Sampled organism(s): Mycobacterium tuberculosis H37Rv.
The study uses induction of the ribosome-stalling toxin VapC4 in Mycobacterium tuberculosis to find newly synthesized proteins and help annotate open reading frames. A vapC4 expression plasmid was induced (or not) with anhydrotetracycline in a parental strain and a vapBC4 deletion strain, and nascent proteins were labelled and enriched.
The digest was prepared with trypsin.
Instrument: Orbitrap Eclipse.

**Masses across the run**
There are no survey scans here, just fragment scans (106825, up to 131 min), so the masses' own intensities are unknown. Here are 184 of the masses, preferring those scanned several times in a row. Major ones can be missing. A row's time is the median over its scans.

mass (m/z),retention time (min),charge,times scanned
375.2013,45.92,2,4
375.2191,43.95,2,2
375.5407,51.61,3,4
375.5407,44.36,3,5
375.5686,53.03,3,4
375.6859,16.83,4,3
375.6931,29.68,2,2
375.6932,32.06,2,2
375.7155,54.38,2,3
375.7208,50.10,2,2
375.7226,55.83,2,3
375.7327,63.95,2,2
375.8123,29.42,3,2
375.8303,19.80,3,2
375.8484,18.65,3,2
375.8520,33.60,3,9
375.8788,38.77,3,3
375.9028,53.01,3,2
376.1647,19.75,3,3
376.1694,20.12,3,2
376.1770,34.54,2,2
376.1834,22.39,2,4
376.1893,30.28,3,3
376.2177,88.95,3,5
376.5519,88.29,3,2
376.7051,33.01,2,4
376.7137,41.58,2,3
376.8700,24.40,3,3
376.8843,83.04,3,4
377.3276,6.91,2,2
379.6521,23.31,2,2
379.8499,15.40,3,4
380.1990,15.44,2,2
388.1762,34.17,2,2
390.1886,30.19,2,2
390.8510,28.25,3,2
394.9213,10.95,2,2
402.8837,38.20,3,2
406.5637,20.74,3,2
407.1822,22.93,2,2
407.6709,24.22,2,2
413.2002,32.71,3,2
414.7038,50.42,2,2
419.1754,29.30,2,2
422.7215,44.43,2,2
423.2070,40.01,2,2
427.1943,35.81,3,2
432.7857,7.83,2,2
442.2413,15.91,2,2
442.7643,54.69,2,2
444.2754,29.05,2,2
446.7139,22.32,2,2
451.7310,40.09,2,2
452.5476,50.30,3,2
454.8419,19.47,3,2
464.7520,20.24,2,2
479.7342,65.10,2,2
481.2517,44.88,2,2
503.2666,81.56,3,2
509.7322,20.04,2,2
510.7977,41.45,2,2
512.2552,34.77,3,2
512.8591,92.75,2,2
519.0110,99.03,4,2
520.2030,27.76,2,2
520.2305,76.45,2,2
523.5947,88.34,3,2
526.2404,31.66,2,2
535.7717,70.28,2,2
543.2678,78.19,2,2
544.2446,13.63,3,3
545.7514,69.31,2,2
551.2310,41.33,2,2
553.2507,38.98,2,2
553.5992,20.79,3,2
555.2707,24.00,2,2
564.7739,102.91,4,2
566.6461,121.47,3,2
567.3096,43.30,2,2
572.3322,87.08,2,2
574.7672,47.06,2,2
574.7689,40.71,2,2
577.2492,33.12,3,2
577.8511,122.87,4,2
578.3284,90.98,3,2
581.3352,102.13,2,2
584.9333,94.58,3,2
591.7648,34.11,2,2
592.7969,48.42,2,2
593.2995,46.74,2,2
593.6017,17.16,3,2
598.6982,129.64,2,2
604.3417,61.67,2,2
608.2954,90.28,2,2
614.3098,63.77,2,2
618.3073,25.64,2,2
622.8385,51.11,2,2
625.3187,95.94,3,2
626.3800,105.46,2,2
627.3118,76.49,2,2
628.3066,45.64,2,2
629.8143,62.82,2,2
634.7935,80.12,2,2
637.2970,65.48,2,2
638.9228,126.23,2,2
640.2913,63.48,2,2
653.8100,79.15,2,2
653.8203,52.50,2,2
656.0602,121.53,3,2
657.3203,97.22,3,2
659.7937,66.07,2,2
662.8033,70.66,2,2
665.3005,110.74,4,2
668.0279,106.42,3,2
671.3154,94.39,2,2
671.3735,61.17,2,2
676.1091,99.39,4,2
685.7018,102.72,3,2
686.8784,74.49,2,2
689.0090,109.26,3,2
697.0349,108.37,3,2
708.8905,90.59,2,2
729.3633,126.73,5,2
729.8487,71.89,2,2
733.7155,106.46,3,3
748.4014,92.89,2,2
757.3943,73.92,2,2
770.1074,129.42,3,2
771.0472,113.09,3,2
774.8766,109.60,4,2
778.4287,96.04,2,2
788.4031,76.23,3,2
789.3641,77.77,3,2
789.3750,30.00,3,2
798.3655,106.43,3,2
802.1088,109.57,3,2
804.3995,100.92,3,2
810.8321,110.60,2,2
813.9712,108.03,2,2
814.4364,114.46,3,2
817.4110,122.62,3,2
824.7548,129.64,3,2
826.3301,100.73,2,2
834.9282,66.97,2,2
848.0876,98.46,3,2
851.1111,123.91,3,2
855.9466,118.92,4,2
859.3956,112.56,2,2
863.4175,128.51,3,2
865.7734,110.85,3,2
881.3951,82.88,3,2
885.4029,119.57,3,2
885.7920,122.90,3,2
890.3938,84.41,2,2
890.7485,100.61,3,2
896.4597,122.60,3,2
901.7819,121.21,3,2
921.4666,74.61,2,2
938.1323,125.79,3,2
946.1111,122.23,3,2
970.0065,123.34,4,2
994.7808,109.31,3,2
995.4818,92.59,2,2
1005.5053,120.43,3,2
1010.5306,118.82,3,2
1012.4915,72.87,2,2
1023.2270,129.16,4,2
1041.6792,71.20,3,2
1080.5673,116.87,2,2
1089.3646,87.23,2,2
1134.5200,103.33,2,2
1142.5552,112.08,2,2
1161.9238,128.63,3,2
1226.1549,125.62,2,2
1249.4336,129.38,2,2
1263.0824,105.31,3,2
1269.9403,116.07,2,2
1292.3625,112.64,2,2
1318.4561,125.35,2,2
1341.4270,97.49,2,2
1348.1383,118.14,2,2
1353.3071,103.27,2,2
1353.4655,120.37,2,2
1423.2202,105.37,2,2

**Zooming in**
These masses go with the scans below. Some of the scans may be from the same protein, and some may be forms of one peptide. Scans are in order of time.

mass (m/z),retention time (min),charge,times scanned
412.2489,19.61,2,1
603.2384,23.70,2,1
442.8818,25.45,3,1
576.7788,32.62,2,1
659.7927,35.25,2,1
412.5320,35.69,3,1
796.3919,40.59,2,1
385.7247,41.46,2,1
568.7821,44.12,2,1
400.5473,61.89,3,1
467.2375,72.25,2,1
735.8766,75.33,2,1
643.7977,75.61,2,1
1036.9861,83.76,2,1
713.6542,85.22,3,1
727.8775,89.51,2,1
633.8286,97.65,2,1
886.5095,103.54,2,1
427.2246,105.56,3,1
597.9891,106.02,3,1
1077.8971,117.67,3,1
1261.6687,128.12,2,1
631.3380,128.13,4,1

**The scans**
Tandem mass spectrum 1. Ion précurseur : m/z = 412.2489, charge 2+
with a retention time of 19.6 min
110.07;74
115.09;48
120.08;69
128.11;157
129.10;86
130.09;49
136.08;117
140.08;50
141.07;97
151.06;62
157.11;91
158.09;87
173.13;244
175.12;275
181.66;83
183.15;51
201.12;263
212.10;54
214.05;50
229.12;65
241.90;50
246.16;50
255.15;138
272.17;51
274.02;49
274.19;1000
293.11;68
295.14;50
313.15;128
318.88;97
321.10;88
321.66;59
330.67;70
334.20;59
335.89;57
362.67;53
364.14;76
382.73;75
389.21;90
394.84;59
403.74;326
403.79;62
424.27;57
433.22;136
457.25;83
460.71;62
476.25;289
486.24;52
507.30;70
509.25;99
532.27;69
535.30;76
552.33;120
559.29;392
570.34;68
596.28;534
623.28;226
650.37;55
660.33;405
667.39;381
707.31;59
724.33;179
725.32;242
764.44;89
Proposed sequence: RPLGQPR
Match confidence: 0.60
Other candidates: RPLQGPR (0.35)
Another sequence also explains some of the peaks.
Peak labels (best match):
m/z 157.11: y1-H2O
m/z 158.09: y1-NH3
m/z 175.12: y1
m/z 255.15: y2-NH3
m/z 272.17: y2
m/z 334.20: y6 2+
m/z 403.74: p-NH3 2+
m/z 424.27: b4
m/z 457.25: y4
m/z 535.30: b5-NH3
m/z 552.33: b5
m/z 570.34: y5
m/z 650.37: y6-NH3
m/z 667.39: y6

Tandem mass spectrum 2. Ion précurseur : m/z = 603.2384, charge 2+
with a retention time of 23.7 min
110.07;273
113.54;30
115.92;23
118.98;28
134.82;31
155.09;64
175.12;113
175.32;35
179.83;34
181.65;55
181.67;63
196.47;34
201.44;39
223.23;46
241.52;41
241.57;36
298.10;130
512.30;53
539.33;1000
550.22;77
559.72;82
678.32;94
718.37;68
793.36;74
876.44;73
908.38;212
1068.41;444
Proposed sequence: HC(+57.02)DDTIC(+57.02)ER
Match confidence: 0.99
Peak labels:
m/z 110.07: imm. H
m/z 175.12: y1
m/z 298.10: b2
m/z 678.32: y5
m/z 793.36: y6
m/z 908.38: y7
m/z 1068.41: y8

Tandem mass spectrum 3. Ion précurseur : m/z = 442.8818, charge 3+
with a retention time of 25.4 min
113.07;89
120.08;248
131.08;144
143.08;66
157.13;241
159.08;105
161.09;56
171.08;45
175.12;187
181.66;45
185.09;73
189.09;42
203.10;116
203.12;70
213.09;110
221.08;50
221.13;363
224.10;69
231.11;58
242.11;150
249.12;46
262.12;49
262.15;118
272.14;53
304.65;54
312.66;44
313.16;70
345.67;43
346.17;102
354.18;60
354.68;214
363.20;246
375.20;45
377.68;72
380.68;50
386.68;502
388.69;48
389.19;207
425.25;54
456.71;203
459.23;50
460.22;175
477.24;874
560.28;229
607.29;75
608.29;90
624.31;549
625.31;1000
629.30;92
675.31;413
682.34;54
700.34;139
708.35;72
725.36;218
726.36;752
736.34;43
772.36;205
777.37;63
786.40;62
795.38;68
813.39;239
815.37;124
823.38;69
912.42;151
Proposed sequence: AITEPDAGSNSHK
Match confidence: 0.65
Other candidates: anything else (0.35)
Peak labels:
m/z 157.13: a2
m/z 354.18: y3-NH3
m/z 456.71: y9 2+
m/z 629.30: y6
m/z 700.34: y7
m/z 815.37: y8
m/z 912.42: y9

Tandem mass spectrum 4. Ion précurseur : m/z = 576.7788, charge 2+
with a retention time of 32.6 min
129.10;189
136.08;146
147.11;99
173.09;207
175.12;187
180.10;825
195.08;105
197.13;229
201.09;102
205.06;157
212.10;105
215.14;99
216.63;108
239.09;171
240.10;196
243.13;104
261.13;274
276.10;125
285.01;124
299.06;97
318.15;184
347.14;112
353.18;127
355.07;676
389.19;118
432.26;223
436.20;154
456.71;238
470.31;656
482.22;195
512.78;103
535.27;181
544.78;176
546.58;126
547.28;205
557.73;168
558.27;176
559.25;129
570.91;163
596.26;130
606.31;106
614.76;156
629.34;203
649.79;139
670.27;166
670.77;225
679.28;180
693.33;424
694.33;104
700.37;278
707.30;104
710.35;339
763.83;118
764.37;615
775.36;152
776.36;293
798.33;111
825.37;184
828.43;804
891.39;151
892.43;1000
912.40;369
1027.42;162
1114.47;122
Proposed sequence: IM(+15.99)GAASAVGM(+15.99)GR
Match confidence: 0.99
Peak labels:
m/z 175.12: y1
m/z 197.13: b2-CH4SO
m/z 261.13: b2
m/z 276.10: internal-M(+15.99)GA
m/z 318.15: b3
m/z 347.14: internal-M(+15.99)GAA
m/z 389.19: b4
m/z 436.20: y4
m/z 535.27: y5
m/z 544.78: p-CH4SO 2+
m/z 606.31: y6
m/z 629.34: y7-CH4SO
m/z 693.33: y7
m/z 700.37: y8-CH4SO
m/z 764.37: y8
m/z 828.43: y10-CH4SO
m/z 892.43: y10
Probably co-isolated: QEIENSDSDYDREK, 3+, precursor 576.58. Ions: y1 147.11, y3 432.26, y4 547.28, y5 710.35, y6 825.37, y7 912.40, y8 1027.42, y9 1114.47

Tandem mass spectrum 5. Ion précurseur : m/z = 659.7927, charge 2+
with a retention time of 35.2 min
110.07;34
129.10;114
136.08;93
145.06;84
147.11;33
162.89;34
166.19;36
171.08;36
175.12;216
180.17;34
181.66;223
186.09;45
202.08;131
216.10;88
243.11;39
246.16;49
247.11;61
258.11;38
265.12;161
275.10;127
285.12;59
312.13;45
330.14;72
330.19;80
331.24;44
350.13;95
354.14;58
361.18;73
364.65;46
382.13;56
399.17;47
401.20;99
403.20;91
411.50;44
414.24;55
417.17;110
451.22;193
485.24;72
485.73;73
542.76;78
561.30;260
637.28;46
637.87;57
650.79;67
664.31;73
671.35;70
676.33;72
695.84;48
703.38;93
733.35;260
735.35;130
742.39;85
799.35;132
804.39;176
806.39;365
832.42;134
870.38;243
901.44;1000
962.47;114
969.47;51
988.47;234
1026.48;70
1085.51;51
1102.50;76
Proposed sequence: EYGVAAM(+15.99)M(+15.99)TSAR
Match confidence: 0.99
Peak labels:
m/z 136.08: imm. Y
m/z 175.12: y1
m/z 246.16: y2
m/z 265.12: a2
m/z 275.10: b2-H2O
m/z 350.13: b3
m/z 650.79: p-H2O 2+
m/z 735.35: y7-CH4SO
m/z 799.35: y7
m/z 806.39: y8-CH4SO
m/z 870.38: y8
m/z 962.47: y10-CH4SO
m/z 969.47: y9
m/z 1026.48: y10
Probably co-isolated: SGANSPAGDSLADR, 2+, precursor 659.31. Ions: b2 145.06, b3 216.10, y3 361.18, b5 417.17, y5 561.30, y6 676.33, y7 733.35, y8 804.39, y9 901.44, y10 988.47

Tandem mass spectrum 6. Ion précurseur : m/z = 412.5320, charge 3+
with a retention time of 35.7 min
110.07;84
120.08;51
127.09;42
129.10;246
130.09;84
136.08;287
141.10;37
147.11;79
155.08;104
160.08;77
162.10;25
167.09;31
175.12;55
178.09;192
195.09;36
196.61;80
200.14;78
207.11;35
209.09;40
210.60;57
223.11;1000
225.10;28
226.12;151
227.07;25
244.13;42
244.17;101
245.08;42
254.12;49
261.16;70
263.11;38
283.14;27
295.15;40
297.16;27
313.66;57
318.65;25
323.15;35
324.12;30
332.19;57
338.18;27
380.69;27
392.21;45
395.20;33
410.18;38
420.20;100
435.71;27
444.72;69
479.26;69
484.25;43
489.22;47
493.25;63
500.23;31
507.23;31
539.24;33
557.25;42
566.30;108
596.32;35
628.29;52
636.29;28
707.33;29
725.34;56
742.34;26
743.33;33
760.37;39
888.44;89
Proposed sequence: SYPGAGHSFANK
Match confidence: 0.99
Peak labels:
m/z 110.07: imm. H
m/z 120.08: imm. F
m/z 127.09: internal-PG-CO
m/z 129.10: y1-H2O
m/z 130.09: y1-NH3
m/z 136.08: imm. Y
m/z 147.11: y1
m/z 155.08: internal-PG
m/z 167.09: internal-GH-CO
m/z 195.09: internal-GH
m/z 223.11: a2
m/z 225.10: internal-HS
m/z 226.12: internal-PGA
m/z 244.13: y2-NH3
m/z 261.16: y2
m/z 283.14: internal-PGAG
m/z 323.15: internal-GAGH
m/z 332.19: y3
m/z 380.69: y7 2+
m/z 420.20: internal-PGAGH
m/z 435.71: y9-H2O 2+
m/z 444.72: y9 2+
m/z 479.26: y4
m/z 484.25: y10-H2O 2+
m/z 493.25: y10 2+
m/z 507.23: internal-PGAGHS
m/z 566.30: y5
m/z 760.37: y7
m/z 888.44: y9

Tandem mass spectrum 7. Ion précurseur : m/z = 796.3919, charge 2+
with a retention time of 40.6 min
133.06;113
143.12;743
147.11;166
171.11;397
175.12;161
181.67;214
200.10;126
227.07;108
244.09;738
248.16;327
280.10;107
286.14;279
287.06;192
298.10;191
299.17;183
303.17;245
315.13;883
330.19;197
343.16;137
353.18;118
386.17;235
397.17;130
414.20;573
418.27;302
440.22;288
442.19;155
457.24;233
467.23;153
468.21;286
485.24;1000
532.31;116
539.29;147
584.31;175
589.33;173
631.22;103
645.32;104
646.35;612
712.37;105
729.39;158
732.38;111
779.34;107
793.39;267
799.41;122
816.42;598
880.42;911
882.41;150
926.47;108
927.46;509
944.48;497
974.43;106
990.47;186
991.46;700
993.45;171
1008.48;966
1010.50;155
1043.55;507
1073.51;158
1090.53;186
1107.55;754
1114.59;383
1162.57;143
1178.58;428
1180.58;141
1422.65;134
Proposed sequence: AVDQAVQSM(+15.99)GGNGLTK
Match confidence: 0.99
Peak labels:
m/z 143.12: a2
m/z 147.11: y1
m/z 171.11: b2
m/z 200.10: internal-QA
m/z 244.09: internal-DQ
m/z 248.16: y2
m/z 286.14: b3
m/z 299.17: internal-QAV
m/z 315.13: internal-DQA
m/z 343.16: internal-VDQ
m/z 397.17: b4-NH3
m/z 414.20: b4
m/z 418.27: y4
m/z 457.24: a5
m/z 467.23: b5-H2O
m/z 468.21: b5-NH3
m/z 485.24: b5
m/z 532.31: y5
m/z 584.31: b6
m/z 589.33: y6
m/z 645.32: y13-NH3 2+
m/z 646.35: y7
m/z 712.37: b7
m/z 729.39: y8-CH4SO
m/z 793.39: y8
m/z 816.42: y9-CH4SO
m/z 880.42: y9
m/z 944.48: y10-CH4SO
m/z 990.47: y10-H2O
m/z 991.46: y10-NH3
m/z 1008.48: y10
m/z 1043.55: y11-CH4SO
m/z 1090.53: y11-NH3
m/z 1107.55: y11
m/z 1114.59: y12-CH4SO
m/z 1178.58: y12

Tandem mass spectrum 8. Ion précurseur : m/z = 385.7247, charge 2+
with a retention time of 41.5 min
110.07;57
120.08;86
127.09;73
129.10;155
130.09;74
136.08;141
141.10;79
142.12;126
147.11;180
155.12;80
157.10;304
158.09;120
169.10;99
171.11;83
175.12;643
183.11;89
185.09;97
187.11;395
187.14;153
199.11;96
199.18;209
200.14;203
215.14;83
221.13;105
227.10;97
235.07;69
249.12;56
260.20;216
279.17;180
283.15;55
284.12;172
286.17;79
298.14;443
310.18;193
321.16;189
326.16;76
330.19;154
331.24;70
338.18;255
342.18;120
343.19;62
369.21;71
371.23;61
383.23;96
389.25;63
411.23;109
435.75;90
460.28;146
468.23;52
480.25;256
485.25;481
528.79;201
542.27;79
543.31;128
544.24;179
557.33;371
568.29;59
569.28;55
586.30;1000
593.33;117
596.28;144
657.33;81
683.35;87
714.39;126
Proposed sequence: NIPADIK
Match confidence: 0.90
Peak labels:
m/z 129.10: y1-H2O
m/z 130.09: y1-NH3
m/z 147.11: y1
m/z 200.14: a2
m/z 260.20: y2
m/z 543.31: y5

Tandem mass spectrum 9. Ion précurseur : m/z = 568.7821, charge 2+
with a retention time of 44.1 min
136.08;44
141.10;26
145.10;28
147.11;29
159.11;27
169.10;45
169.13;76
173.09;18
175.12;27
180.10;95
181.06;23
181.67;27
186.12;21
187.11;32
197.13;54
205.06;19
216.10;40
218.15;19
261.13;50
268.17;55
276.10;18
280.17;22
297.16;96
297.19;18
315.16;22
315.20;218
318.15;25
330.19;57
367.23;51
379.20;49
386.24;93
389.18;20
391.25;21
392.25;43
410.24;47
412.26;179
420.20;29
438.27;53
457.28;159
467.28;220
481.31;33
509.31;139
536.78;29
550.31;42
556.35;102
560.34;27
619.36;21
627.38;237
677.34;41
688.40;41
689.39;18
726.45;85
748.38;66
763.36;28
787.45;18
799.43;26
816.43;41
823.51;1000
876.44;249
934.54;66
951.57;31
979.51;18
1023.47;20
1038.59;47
Against scan 4, the neutral mass is about 15.99 Da lighter. Recurring here: scan 4's b2, b3, b4 and y1. Shifted by that mass: that scan's y4 to 420.20, y7 to 677.34, y8 to 748.38, y10 to 876.44.
Proposed sequence: IM(+15.99)GAASAVGMGR
Match confidence: 0.90
Peak labels:
m/z 175.12: y1
m/z 197.13: b2-CH4SO
m/z 261.13: b2
m/z 318.15: b3
m/z 389.18: b4
m/z 420.20: y4
m/z 536.78: p-CH4SO 2+
m/z 677.34: y7
m/z 748.38: y8
m/z 876.44: y10
m/z 1023.47: y11
Probably co-isolated: VSQPVAVAAPAK, 2+, precursor 569.34. Ions: y1 147.11, b2 187.11, y2 218.15, b3 315.16, y3 315.20, y4 386.24, y5 457.28, y6 556.35, y7 627.38, y8 726.45, y9 823.51, y10 951.57, y11 1038.59

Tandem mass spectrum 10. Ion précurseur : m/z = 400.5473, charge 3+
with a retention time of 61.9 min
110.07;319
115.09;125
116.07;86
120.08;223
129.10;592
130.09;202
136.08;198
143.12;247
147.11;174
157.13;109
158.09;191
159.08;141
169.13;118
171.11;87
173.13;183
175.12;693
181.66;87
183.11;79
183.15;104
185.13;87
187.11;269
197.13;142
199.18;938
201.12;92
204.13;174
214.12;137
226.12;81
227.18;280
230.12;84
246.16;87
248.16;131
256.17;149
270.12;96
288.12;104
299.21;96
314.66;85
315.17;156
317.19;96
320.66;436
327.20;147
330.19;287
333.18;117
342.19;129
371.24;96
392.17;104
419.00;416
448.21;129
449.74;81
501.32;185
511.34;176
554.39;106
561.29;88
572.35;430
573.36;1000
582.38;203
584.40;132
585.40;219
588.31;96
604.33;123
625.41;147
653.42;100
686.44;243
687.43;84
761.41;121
Proposed sequence: no confident match

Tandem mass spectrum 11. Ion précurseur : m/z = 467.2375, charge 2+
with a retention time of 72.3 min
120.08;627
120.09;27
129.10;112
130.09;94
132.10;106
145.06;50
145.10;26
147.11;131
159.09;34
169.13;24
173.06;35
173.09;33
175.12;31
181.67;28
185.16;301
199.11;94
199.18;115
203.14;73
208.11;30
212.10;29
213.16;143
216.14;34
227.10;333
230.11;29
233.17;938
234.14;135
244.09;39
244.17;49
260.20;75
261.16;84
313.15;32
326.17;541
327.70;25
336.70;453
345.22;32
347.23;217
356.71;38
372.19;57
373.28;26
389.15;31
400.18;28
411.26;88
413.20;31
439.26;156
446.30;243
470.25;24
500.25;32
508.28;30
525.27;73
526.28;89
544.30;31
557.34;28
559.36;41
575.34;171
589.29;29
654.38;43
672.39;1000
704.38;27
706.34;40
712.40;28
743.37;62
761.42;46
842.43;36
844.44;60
Proposed sequence: DGSDWIIK
Match confidence: 0.90
Peak labels:
m/z 129.10: y1-H2O
m/z 130.09: y1-NH3
m/z 145.06: a2
m/z 147.11: y1
m/z 159.09: imm. W
m/z 173.06: b2
m/z 260.20: y2
m/z 373.28: y3
m/z 559.36: y4
m/z 761.42: y6
Probably co-isolated: FIPEVLSK, 2+, precursor 466.78. Ions: y2 234.14, b2 261.16, y3 347.23, y4 446.30, y5 575.34, y6 672.39

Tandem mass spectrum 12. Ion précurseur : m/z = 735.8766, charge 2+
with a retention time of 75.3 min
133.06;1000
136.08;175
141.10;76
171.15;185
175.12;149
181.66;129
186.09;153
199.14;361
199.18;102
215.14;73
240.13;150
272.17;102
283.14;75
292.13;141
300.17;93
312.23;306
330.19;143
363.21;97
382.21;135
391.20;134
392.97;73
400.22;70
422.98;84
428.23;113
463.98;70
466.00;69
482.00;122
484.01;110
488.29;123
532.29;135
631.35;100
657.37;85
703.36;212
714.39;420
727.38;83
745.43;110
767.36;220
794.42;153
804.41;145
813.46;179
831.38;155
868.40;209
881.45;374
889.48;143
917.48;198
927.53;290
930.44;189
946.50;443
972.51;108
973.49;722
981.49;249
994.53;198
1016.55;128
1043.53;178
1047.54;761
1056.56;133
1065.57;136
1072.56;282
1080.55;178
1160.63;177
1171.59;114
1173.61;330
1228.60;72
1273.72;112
Proposed sequence: AGYVVLTPNM(+15.99)YAR
Match confidence: 0.90
Peak labels:
m/z 136.08: imm. Y
m/z 175.12: y1
m/z 292.13: b3
m/z 363.21: a4
m/z 391.20: b4
m/z 767.36: y6
m/z 868.40: y7
m/z 917.48: y8-CH4SO
m/z 981.49: y8
m/z 1016.55: y9-CH4SO
m/z 1080.55: y9
Probably co-isolated: VVLITGGSSGIGAAAAK, 2+, precursor 736.43. Ions: b2 199.14, b3 312.23, y6 488.29, y9 745.43, y11 889.48, y12 946.50, y13 1047.54, y14 1160.63, y15 1273.72

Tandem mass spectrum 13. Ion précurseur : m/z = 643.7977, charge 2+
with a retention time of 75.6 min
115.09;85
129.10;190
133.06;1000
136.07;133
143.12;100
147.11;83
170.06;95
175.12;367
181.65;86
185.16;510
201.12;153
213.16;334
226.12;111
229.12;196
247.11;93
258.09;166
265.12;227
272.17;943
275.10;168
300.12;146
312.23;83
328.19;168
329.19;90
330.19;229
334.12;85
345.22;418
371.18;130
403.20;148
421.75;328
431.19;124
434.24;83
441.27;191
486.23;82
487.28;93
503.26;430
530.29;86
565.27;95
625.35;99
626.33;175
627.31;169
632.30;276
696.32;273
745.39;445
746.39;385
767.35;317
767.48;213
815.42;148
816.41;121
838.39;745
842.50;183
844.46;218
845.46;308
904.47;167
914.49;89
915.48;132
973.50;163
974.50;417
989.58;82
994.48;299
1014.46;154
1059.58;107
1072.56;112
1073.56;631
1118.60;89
Relative to scan 5, the neutral mass is about 31.99 Da lighter. The peaks in common include scan 5's y1. Moved by the same mass: that scan's y7 to 767.35, y8 to 838.39, y10 to 994.48.
Proposed sequence: EYGVAAMMTSAR
Match confidence: 0.99
Peak labels:
m/z 136.07: imm. Y
m/z 175.12: y1
m/z 265.12: a2
m/z 275.10: b2-H2O
m/z 431.19: b4-H2O
m/z 434.24: y4
m/z 565.27: y5
m/z 696.32: y6
m/z 767.35: y7
m/z 838.39: y8
m/z 994.48: y10
Probably co-isolated: VIVEVLEPSSGR, 2+, precursor 642.86. Ions: b2 213.16, b3 312.23, b4 441.27, y5 503.26, y6 632.30, y8 844.46, y9 973.50, y10 1072.56

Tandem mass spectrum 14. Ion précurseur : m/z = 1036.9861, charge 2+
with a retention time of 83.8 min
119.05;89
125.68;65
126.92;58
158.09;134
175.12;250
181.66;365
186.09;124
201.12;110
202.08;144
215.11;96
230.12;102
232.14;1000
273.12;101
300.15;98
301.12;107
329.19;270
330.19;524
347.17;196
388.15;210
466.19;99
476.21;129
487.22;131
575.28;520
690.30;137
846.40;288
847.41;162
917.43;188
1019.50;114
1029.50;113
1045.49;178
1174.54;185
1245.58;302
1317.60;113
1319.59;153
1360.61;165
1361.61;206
Proposed sequence: VSNADLLDAEQAGVDVEDGR
Match confidence: 0.90
Peak labels:
m/z 158.09: y1-NH3
m/z 175.12: y1
m/z 186.09: internal-NA
m/z 202.08: internal-SN
m/z 215.11: y2-NH3
m/z 232.14: y2
m/z 273.12: internal-SNA
m/z 300.15: internal-ADL
m/z 301.12: internal-NAD
m/z 347.17: y3
m/z 388.15: internal-SNAD
m/z 476.21: y4
m/z 487.22: b5
m/z 575.28: y5
m/z 690.30: y6
m/z 846.40: y8
m/z 917.43: y9
m/z 1045.49: y10
m/z 1174.54: y11
m/z 1245.58: y12
m/z 1360.61: y13
m/z 1361.61: y13 M+1

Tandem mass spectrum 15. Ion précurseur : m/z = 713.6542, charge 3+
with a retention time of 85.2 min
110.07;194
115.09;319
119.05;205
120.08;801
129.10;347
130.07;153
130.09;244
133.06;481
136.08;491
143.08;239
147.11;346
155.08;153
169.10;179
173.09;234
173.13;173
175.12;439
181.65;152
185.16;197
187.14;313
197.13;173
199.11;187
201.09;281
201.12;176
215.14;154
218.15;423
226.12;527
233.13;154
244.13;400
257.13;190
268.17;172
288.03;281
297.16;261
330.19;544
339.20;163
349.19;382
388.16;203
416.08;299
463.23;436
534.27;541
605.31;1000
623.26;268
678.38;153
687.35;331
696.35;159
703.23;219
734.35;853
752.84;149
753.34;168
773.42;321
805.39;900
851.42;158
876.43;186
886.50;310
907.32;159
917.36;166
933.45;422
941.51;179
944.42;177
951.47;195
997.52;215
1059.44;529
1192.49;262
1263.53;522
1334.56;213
Proposed sequence: AATLYDHGDDFGAAEAANMAK
Match confidence: 0.99
Peak labels:
m/z 110.07: imm. H
m/z 115.09: a2
m/z 120.08: imm. F
m/z 129.10: y1-H2O
m/z 130.09: y1-NH3
m/z 136.08: imm. Y
m/z 143.08: b2
m/z 147.11: y1
m/z 155.08: internal-AT-H2O
m/z 173.09: internal-AT
m/z 187.14: internal-TL-CO
m/z 197.13: internal-TL-H2O
m/z 201.09: internal-AE
m/z 201.12: y2-NH3
m/z 215.14: internal-TL
m/z 218.15: y2
m/z 226.12: b3-H2O
m/z 244.13: b3
m/z 257.13: internal-AAN
m/z 339.20: b4-H2O
m/z 349.19: y3
m/z 388.16: internal-AANM
m/z 463.23: y4
m/z 534.27: y5
m/z 605.31: y6
m/z 623.26: b12-H2O 2+
m/z 734.35: y7
m/z 752.84: y15 2+
m/z 753.34: y15 2+ M+1
m/z 805.39: y8
m/z 876.43: y9
m/z 933.45: y10
m/z 944.42: b9
m/z 1059.44: b10
m/z 1263.53: b12
m/z 1334.56: b13

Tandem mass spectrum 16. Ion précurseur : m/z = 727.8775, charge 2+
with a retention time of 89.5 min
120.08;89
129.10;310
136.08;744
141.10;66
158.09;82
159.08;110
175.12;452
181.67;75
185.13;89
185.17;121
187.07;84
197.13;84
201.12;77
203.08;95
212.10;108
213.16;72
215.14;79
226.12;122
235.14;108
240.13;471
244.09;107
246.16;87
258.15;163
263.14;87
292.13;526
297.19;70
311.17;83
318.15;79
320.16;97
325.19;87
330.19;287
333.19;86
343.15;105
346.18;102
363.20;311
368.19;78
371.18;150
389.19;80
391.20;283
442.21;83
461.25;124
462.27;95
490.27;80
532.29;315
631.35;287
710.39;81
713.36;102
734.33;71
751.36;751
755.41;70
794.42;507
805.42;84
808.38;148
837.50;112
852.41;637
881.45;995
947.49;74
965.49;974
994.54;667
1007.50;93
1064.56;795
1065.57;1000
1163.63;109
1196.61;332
Against scan 12, this peptide measures about 16.00 Da lighter. The peaks in common include scan 12's b3, b4 and y1. Shifted by that mass: scan 12's y6 to 751.36, y7 to 852.41, y8 to 965.49, y9 to 1064.56.
Proposed sequence: AGYVVLTPNMYAR
Match confidence: 0.99
Peak labels:
m/z 136.08: imm. Y
m/z 158.09: y1-NH3
m/z 175.12: y1
m/z 246.16: y2
m/z 292.13: b3
m/z 320.16: internal-GYV
m/z 343.15: internal-PNM
m/z 363.20: a4
m/z 391.20: b4
m/z 462.27: a5
m/z 490.27: b5
m/z 734.33: y6-NH3
m/z 751.36: y6
m/z 852.41: y7
m/z 947.49: y8-H2O
m/z 965.49: y8
m/z 1064.56: y9
m/z 1163.63: y10
Probably co-isolated: ASVMALSYVAQSAR, 2+, precursor 727.38. Ions: b2 159.08, b3 258.15, y3 333.19, b4 389.19, y4 461.25, y5 532.29, y6 631.35, y7 794.42, y8 881.45, y9 994.54, y10 1065.57, y11 1196.61

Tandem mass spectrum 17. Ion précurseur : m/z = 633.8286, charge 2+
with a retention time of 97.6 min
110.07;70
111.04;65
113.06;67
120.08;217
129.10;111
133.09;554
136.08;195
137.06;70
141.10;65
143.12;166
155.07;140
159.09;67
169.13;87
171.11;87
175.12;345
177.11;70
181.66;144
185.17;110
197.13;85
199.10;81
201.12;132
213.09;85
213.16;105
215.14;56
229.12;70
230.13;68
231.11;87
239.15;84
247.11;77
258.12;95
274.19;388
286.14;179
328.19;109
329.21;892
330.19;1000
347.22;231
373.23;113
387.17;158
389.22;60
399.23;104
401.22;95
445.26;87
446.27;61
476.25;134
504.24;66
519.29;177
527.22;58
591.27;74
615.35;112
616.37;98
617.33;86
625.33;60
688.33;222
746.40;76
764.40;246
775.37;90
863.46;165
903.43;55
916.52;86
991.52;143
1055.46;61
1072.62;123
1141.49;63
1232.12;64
Proposed sequence: QFQVFLDDVR
Match confidence: 0.99
Peak labels:
m/z 120.08: imm. F
m/z 175.12: y1
m/z 258.12: b2-H2O
m/z 274.19: y2
m/z 387.17: b3-NH3
m/z 389.22: y3
m/z 504.24: y4
m/z 617.33: y5
m/z 764.40: y6
m/z 863.46: y7
m/z 991.52: y8
Probably co-isolated: AVDLVLVAVNQSPDVSDR, 3+, precursor 633.01. Ions: b2 171.11, b3 286.14, b4 399.23, y4 476.25, y5 591.27, y6 688.33

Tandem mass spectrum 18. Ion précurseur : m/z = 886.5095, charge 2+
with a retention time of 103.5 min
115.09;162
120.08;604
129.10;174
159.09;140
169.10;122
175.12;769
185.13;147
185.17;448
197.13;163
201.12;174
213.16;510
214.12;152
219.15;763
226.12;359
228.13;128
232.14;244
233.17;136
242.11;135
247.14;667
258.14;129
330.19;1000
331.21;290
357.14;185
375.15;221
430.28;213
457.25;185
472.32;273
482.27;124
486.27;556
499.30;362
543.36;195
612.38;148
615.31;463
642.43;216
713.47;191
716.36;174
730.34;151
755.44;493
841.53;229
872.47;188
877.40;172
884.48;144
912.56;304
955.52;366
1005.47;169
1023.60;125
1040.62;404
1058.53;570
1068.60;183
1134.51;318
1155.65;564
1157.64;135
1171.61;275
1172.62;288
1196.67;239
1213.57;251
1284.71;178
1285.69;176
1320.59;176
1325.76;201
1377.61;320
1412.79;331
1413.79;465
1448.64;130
Proposed sequence: VFISGIDQAQAVLVVGR
Match confidence: 0.99
Peak labels:
m/z 120.08: imm. F
m/z 175.12: y1
m/z 219.15: a2
m/z 232.14: y2
m/z 247.14: b2
m/z 258.14: internal-ISG
m/z 331.21: y3
m/z 430.28: y4
m/z 486.27: b5-H2O
m/z 543.36: y5
m/z 642.43: y6
m/z 713.47: y7
m/z 841.53: y8
m/z 912.56: y9
m/z 1023.60: y10-NH3
m/z 1040.62: y10
m/z 1155.65: y11
m/z 1325.76: y13
m/z 1412.79: y14
m/z 1413.79: y14 M+1
Probably co-isolated: VLLAGWEQFDEPVDR, 2+, precursor 887.44. Ions: b2 213.16, y5 615.31, y6 730.34, y7 877.40, y8 1005.47, y9 1134.51, y10 1320.59, y11 1377.61, y12 1448.64

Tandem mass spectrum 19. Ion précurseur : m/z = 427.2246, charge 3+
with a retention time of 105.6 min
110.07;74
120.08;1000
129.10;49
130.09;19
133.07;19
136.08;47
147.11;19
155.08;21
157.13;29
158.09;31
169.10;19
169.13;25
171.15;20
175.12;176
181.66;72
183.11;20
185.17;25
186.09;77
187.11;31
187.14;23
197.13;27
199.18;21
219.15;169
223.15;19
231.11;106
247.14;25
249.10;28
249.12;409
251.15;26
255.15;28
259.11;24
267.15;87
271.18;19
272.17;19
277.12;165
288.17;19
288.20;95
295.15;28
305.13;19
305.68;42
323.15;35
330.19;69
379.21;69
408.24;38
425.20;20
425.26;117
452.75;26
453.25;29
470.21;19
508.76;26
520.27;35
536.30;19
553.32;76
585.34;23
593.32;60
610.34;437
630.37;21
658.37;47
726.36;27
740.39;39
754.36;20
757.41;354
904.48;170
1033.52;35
Proposed sequence: VFEFFGQHLR
Match confidence: 0.99
Peak labels:
m/z 110.07: imm. H
m/z 120.08: imm. F
m/z 158.09: y1-NH3
m/z 175.12: y1
m/z 219.15: a2
m/z 223.15: internal-HL-CO
m/z 247.14: b2
m/z 249.12: internal-FE-CO
m/z 251.15: internal-HL
m/z 271.18: y2-NH3
m/z 277.12: internal-FE
m/z 288.20: y2
m/z 305.68: y5 2+
m/z 323.15: internal-GQH
m/z 379.21: y6 2+
m/z 408.24: y3-NH3
m/z 425.26: y3
m/z 452.75: y7 2+
m/z 453.25: y7 2+ M+1
m/z 470.21: internal-FGQH
m/z 508.76: y8-NH3 2+
m/z 536.30: y4-NH3
m/z 553.32: y4
m/z 593.32: y5-NH3
m/z 610.34: y5
m/z 740.39: y6-NH3
m/z 757.41: y6
m/z 904.48: y7
m/z 1033.52: y8

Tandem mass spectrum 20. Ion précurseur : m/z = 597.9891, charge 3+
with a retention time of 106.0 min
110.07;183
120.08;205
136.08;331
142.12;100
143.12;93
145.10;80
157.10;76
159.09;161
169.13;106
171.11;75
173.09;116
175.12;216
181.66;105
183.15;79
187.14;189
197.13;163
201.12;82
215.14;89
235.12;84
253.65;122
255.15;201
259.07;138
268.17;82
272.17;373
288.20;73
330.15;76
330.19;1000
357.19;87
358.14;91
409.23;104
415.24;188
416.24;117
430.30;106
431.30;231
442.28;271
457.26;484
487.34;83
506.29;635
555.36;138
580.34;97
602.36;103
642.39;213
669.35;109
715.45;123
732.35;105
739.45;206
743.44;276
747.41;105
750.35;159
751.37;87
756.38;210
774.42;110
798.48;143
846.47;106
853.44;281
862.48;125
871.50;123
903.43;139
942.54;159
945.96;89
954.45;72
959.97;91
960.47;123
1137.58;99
Proposed sequence: EM(+15.99)VLNFVAQTSLGLPR as its M+1 isotope
Match confidence: 0.99
Peak labels:
m/z 120.08: imm. F
m/z 175.12: y1
m/z 255.15: y2-NH3
m/z 259.07: b2-H2O
m/z 268.17: internal-GLP
m/z 272.17: y2
m/z 358.14: b3-H2O
m/z 442.28: y4
m/z 555.36: y5
m/z 642.39: y6
m/z 732.35: b6-H2O
m/z 743.44: y7
m/z 750.35: b6
m/z 871.50: y8
m/z 903.43: b8-NH3
m/z 942.54: y9

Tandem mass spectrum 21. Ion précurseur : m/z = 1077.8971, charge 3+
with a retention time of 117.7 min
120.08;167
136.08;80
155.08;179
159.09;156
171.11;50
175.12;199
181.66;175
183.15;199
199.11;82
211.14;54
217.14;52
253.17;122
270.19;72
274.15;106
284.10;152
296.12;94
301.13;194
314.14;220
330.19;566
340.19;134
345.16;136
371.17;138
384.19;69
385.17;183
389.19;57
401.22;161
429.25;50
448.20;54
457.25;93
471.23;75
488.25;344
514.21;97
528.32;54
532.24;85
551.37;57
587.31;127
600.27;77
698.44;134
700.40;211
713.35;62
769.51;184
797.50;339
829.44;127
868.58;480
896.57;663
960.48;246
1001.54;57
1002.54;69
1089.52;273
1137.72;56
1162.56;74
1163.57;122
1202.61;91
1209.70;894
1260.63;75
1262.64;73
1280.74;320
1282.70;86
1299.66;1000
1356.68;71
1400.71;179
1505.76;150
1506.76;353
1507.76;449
Proposed sequence: LRPALFVVPTDAPGFSYTPIEMELVSPER
Match confidence: 0.99
Peak labels:
m/z 120.08: imm. F
m/z 136.08: imm. Y
m/z 155.08: internal-PG
m/z 171.11: internal-PT-CO
m/z 175.12: y1
m/z 183.15: internal-PI-CO
m/z 199.11: internal-PT
m/z 211.14: internal-PI
m/z 253.17: b2-NH3
m/z 270.19: b2
m/z 296.12: internal-PTD-H2O
m/z 314.14: internal-PTD
m/z 340.19: internal-PIE
m/z 384.19: y3-NH3
m/z 385.17: internal-PTDA
m/z 401.22: y3
m/z 429.25: internal-PALF
m/z 471.23: internal-PIEM
m/z 488.25: y4
m/z 528.32: internal-PALFV
m/z 551.37: b5
m/z 587.31: y5
m/z 600.27: internal-PIEME
m/z 698.44: b6
m/z 700.40: y6
m/z 713.35: internal-PIEMEL
m/z 769.51: a7
m/z 797.50: b7
m/z 829.44: y7
m/z 868.58: a8
m/z 896.57: b8
m/z 960.48: y8
m/z 1089.52: y9
m/z 1202.61: y10
m/z 1209.70: b11
m/z 1280.74: b12
m/z 1299.66: y11
m/z 1400.71: y12

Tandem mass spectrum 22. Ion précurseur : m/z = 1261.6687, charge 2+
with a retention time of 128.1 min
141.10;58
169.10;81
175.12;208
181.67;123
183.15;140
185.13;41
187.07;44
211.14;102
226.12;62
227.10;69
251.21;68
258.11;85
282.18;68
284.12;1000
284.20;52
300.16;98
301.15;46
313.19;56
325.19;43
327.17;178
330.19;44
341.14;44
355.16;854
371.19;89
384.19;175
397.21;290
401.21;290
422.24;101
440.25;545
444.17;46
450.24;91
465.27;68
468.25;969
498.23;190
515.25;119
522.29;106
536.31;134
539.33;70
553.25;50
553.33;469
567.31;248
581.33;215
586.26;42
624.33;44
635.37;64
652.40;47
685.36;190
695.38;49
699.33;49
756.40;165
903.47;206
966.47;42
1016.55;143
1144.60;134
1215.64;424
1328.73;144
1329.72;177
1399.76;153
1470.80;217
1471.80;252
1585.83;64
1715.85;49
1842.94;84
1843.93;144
Proposed sequence: LPADALVGAEDAAIAQLFAGLNPER
Match confidence: 0.99
Peak labels:
m/z 141.10: internal-PA-CO
m/z 169.10: internal-PA
m/z 175.12: y1
m/z 183.15: a2
m/z 185.13: internal-AL
m/z 187.07: internal-AD
m/z 211.14: b2
m/z 227.10: internal-PE
m/z 258.11: internal-ADA
m/z 282.18: b3
m/z 284.12: internal-PAD
m/z 300.16: internal-DAL
m/z 313.19: internal-IAQ
m/z 325.19: internal-LNP
m/z 341.14: internal-NPE
m/z 355.16: internal-PADA
m/z 371.19: internal-ADAL
m/z 384.19: y3-NH3
m/z 397.21: b4
m/z 401.21: y3
m/z 440.25: a5
m/z 450.24: b5-H2O
m/z 468.25: b5
m/z 498.23: y4-NH3
m/z 515.25: y4
m/z 553.33: a6
m/z 567.31: internal-PADALV
m/z 581.33: b6
m/z 685.36: y6
m/z 756.40: y7
m/z 903.47: y8
m/z 1016.55: y9
m/z 1144.60: y10
m/z 1215.64: y11
m/z 1328.73: y12
m/z 1329.72: y12 M+1
m/z 1399.76: y13
m/z 1470.80: y14
m/z 1471.80: y14 M+1
m/z 1585.83: y15
m/z 1842.94: y18

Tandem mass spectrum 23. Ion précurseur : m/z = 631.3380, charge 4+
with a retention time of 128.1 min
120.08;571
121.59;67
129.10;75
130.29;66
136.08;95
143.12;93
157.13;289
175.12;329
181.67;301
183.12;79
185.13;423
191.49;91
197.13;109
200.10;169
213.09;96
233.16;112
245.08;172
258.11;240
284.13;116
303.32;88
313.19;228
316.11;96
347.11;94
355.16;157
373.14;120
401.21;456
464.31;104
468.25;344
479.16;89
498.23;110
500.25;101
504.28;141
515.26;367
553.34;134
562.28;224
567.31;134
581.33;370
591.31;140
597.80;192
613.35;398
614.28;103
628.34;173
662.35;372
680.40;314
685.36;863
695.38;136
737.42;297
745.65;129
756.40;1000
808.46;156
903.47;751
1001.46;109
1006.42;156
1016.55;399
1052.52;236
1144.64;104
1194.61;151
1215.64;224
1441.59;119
The same neutral mass as scan 22, in a different charge state and at about the same time. Shared peaks include that scan's y1, y3, y4, y6, y7, y8, y9 and y11.
Proposed sequence: LPADALVGAEDAAIAQLFAGLNPER
Match confidence: 0.98
Peak labels:
m/z 120.08: imm. F
m/z 157.13: internal-AL-CO
m/z 175.12: y1
m/z 185.13: internal-AL
m/z 200.10: internal-AQ
m/z 245.08: internal-ED
m/z 258.11: internal-ADA
m/z 284.13: internal-PAD
m/z 313.19: internal-IAQ
m/z 316.11: internal-AED
m/z 355.16: internal-PADA
m/z 373.14: internal-GAED
m/z 401.21: y3
m/z 468.25: b5
m/z 498.23: y4-NH3
m/z 515.26: y4
m/z 553.34: a6
m/z 581.33: b6
m/z 628.34: y5
m/z 680.40: b7
m/z 685.36: y6
m/z 737.42: b8
m/z 756.40: y7
m/z 808.46: b9
m/z 903.47: y8
m/z 1016.55: y9
m/z 1052.52: b11
m/z 1194.61: b13
m/z 1215.64: y11

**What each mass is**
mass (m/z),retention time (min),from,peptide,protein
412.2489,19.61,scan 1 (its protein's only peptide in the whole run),RPLGQPR (uncertain),"Mycothiol-dependent maleylpyruvate isomerase metal-binding domain-containing protein (O53480), if the peptide is right (rests on one peptide)"
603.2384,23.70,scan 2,HC(+57.02)DDTIC(+57.02)ER,mtr
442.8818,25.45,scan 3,AITEPDAGSNSHK (uncertain),"fadE12, if the peptide is right"
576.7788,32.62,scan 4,IM(+15.99)GAASAVGM(+15.99)GR,fadE12
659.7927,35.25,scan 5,EYGVAAM(+15.99)M(+15.99)TSAR,fadE12
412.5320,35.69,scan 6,SYPGAGHSFANK,Conserved protein (O86353)
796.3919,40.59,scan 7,AVDQAVQSM(+15.99)GGNGLTK,fadE12
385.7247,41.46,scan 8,NIPADIK,Conserved protein (O86353)
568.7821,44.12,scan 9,IM(+15.99)GAASAVGMGR,fadE12
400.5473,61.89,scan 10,no label,-
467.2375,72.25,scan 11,DGSDWIIK,fadE12
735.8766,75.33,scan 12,AGYVVLTPNM(+15.99)YAR,Conserved protein (O86353)
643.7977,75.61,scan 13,EYGVAAMMTSAR,fadE12
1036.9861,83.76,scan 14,VSNADLLDAEQAGVDVEDGR,mtr
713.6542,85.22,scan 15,AATLYDHGDDFGAAEAANMAK,fadE12
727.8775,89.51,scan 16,AGYVVLTPNMYAR,Conserved protein (O86353)
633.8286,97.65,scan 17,QFQVFLDDVR,fadE12
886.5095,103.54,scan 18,VFISGIDQAQAVLVVGR,fadE12
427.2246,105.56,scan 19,VFEFFGQHLR,Conserved protein (O86353)
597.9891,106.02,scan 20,EM(+15.99)VLNFVAQTSLGLPR as its M+1 isotope,fadE12
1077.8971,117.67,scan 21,LRPALFVVPTDAPGFSYTPIEMELVSPER,fadE12
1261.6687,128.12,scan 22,LPADALVGAEDAAIAQLFAGLNPER,fadE12
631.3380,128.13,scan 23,LPADALVGAEDAAIAQLFAGLNPER,fadE12

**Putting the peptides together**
- Scans 2 and 14: 2 peptides of Mycothione reductase (mtr, P9WHH3). These scans cover residues 210-218 and 267-286 of its 459 residues.
- Scans 4, 5, 7, 9, 11, 13, 15, 17, 18, 20, 21, 22 and 23: 10 peptides of Acyl-CoA dehydrogenase FadE12 (fadE12, P9WQG3). These scans cover residues 146-153, 157-173, 182-257, 304-324, 334-361 and 371-386 of its 388 residues. Scan 3 may belong here too.
- Scans 6, 8, 12, 16 and 19: 4 peptides of Conserved protein (Rv2054, O86353). These scans cover residues 52-64, 177-195 and 221-230 of its 237 residues.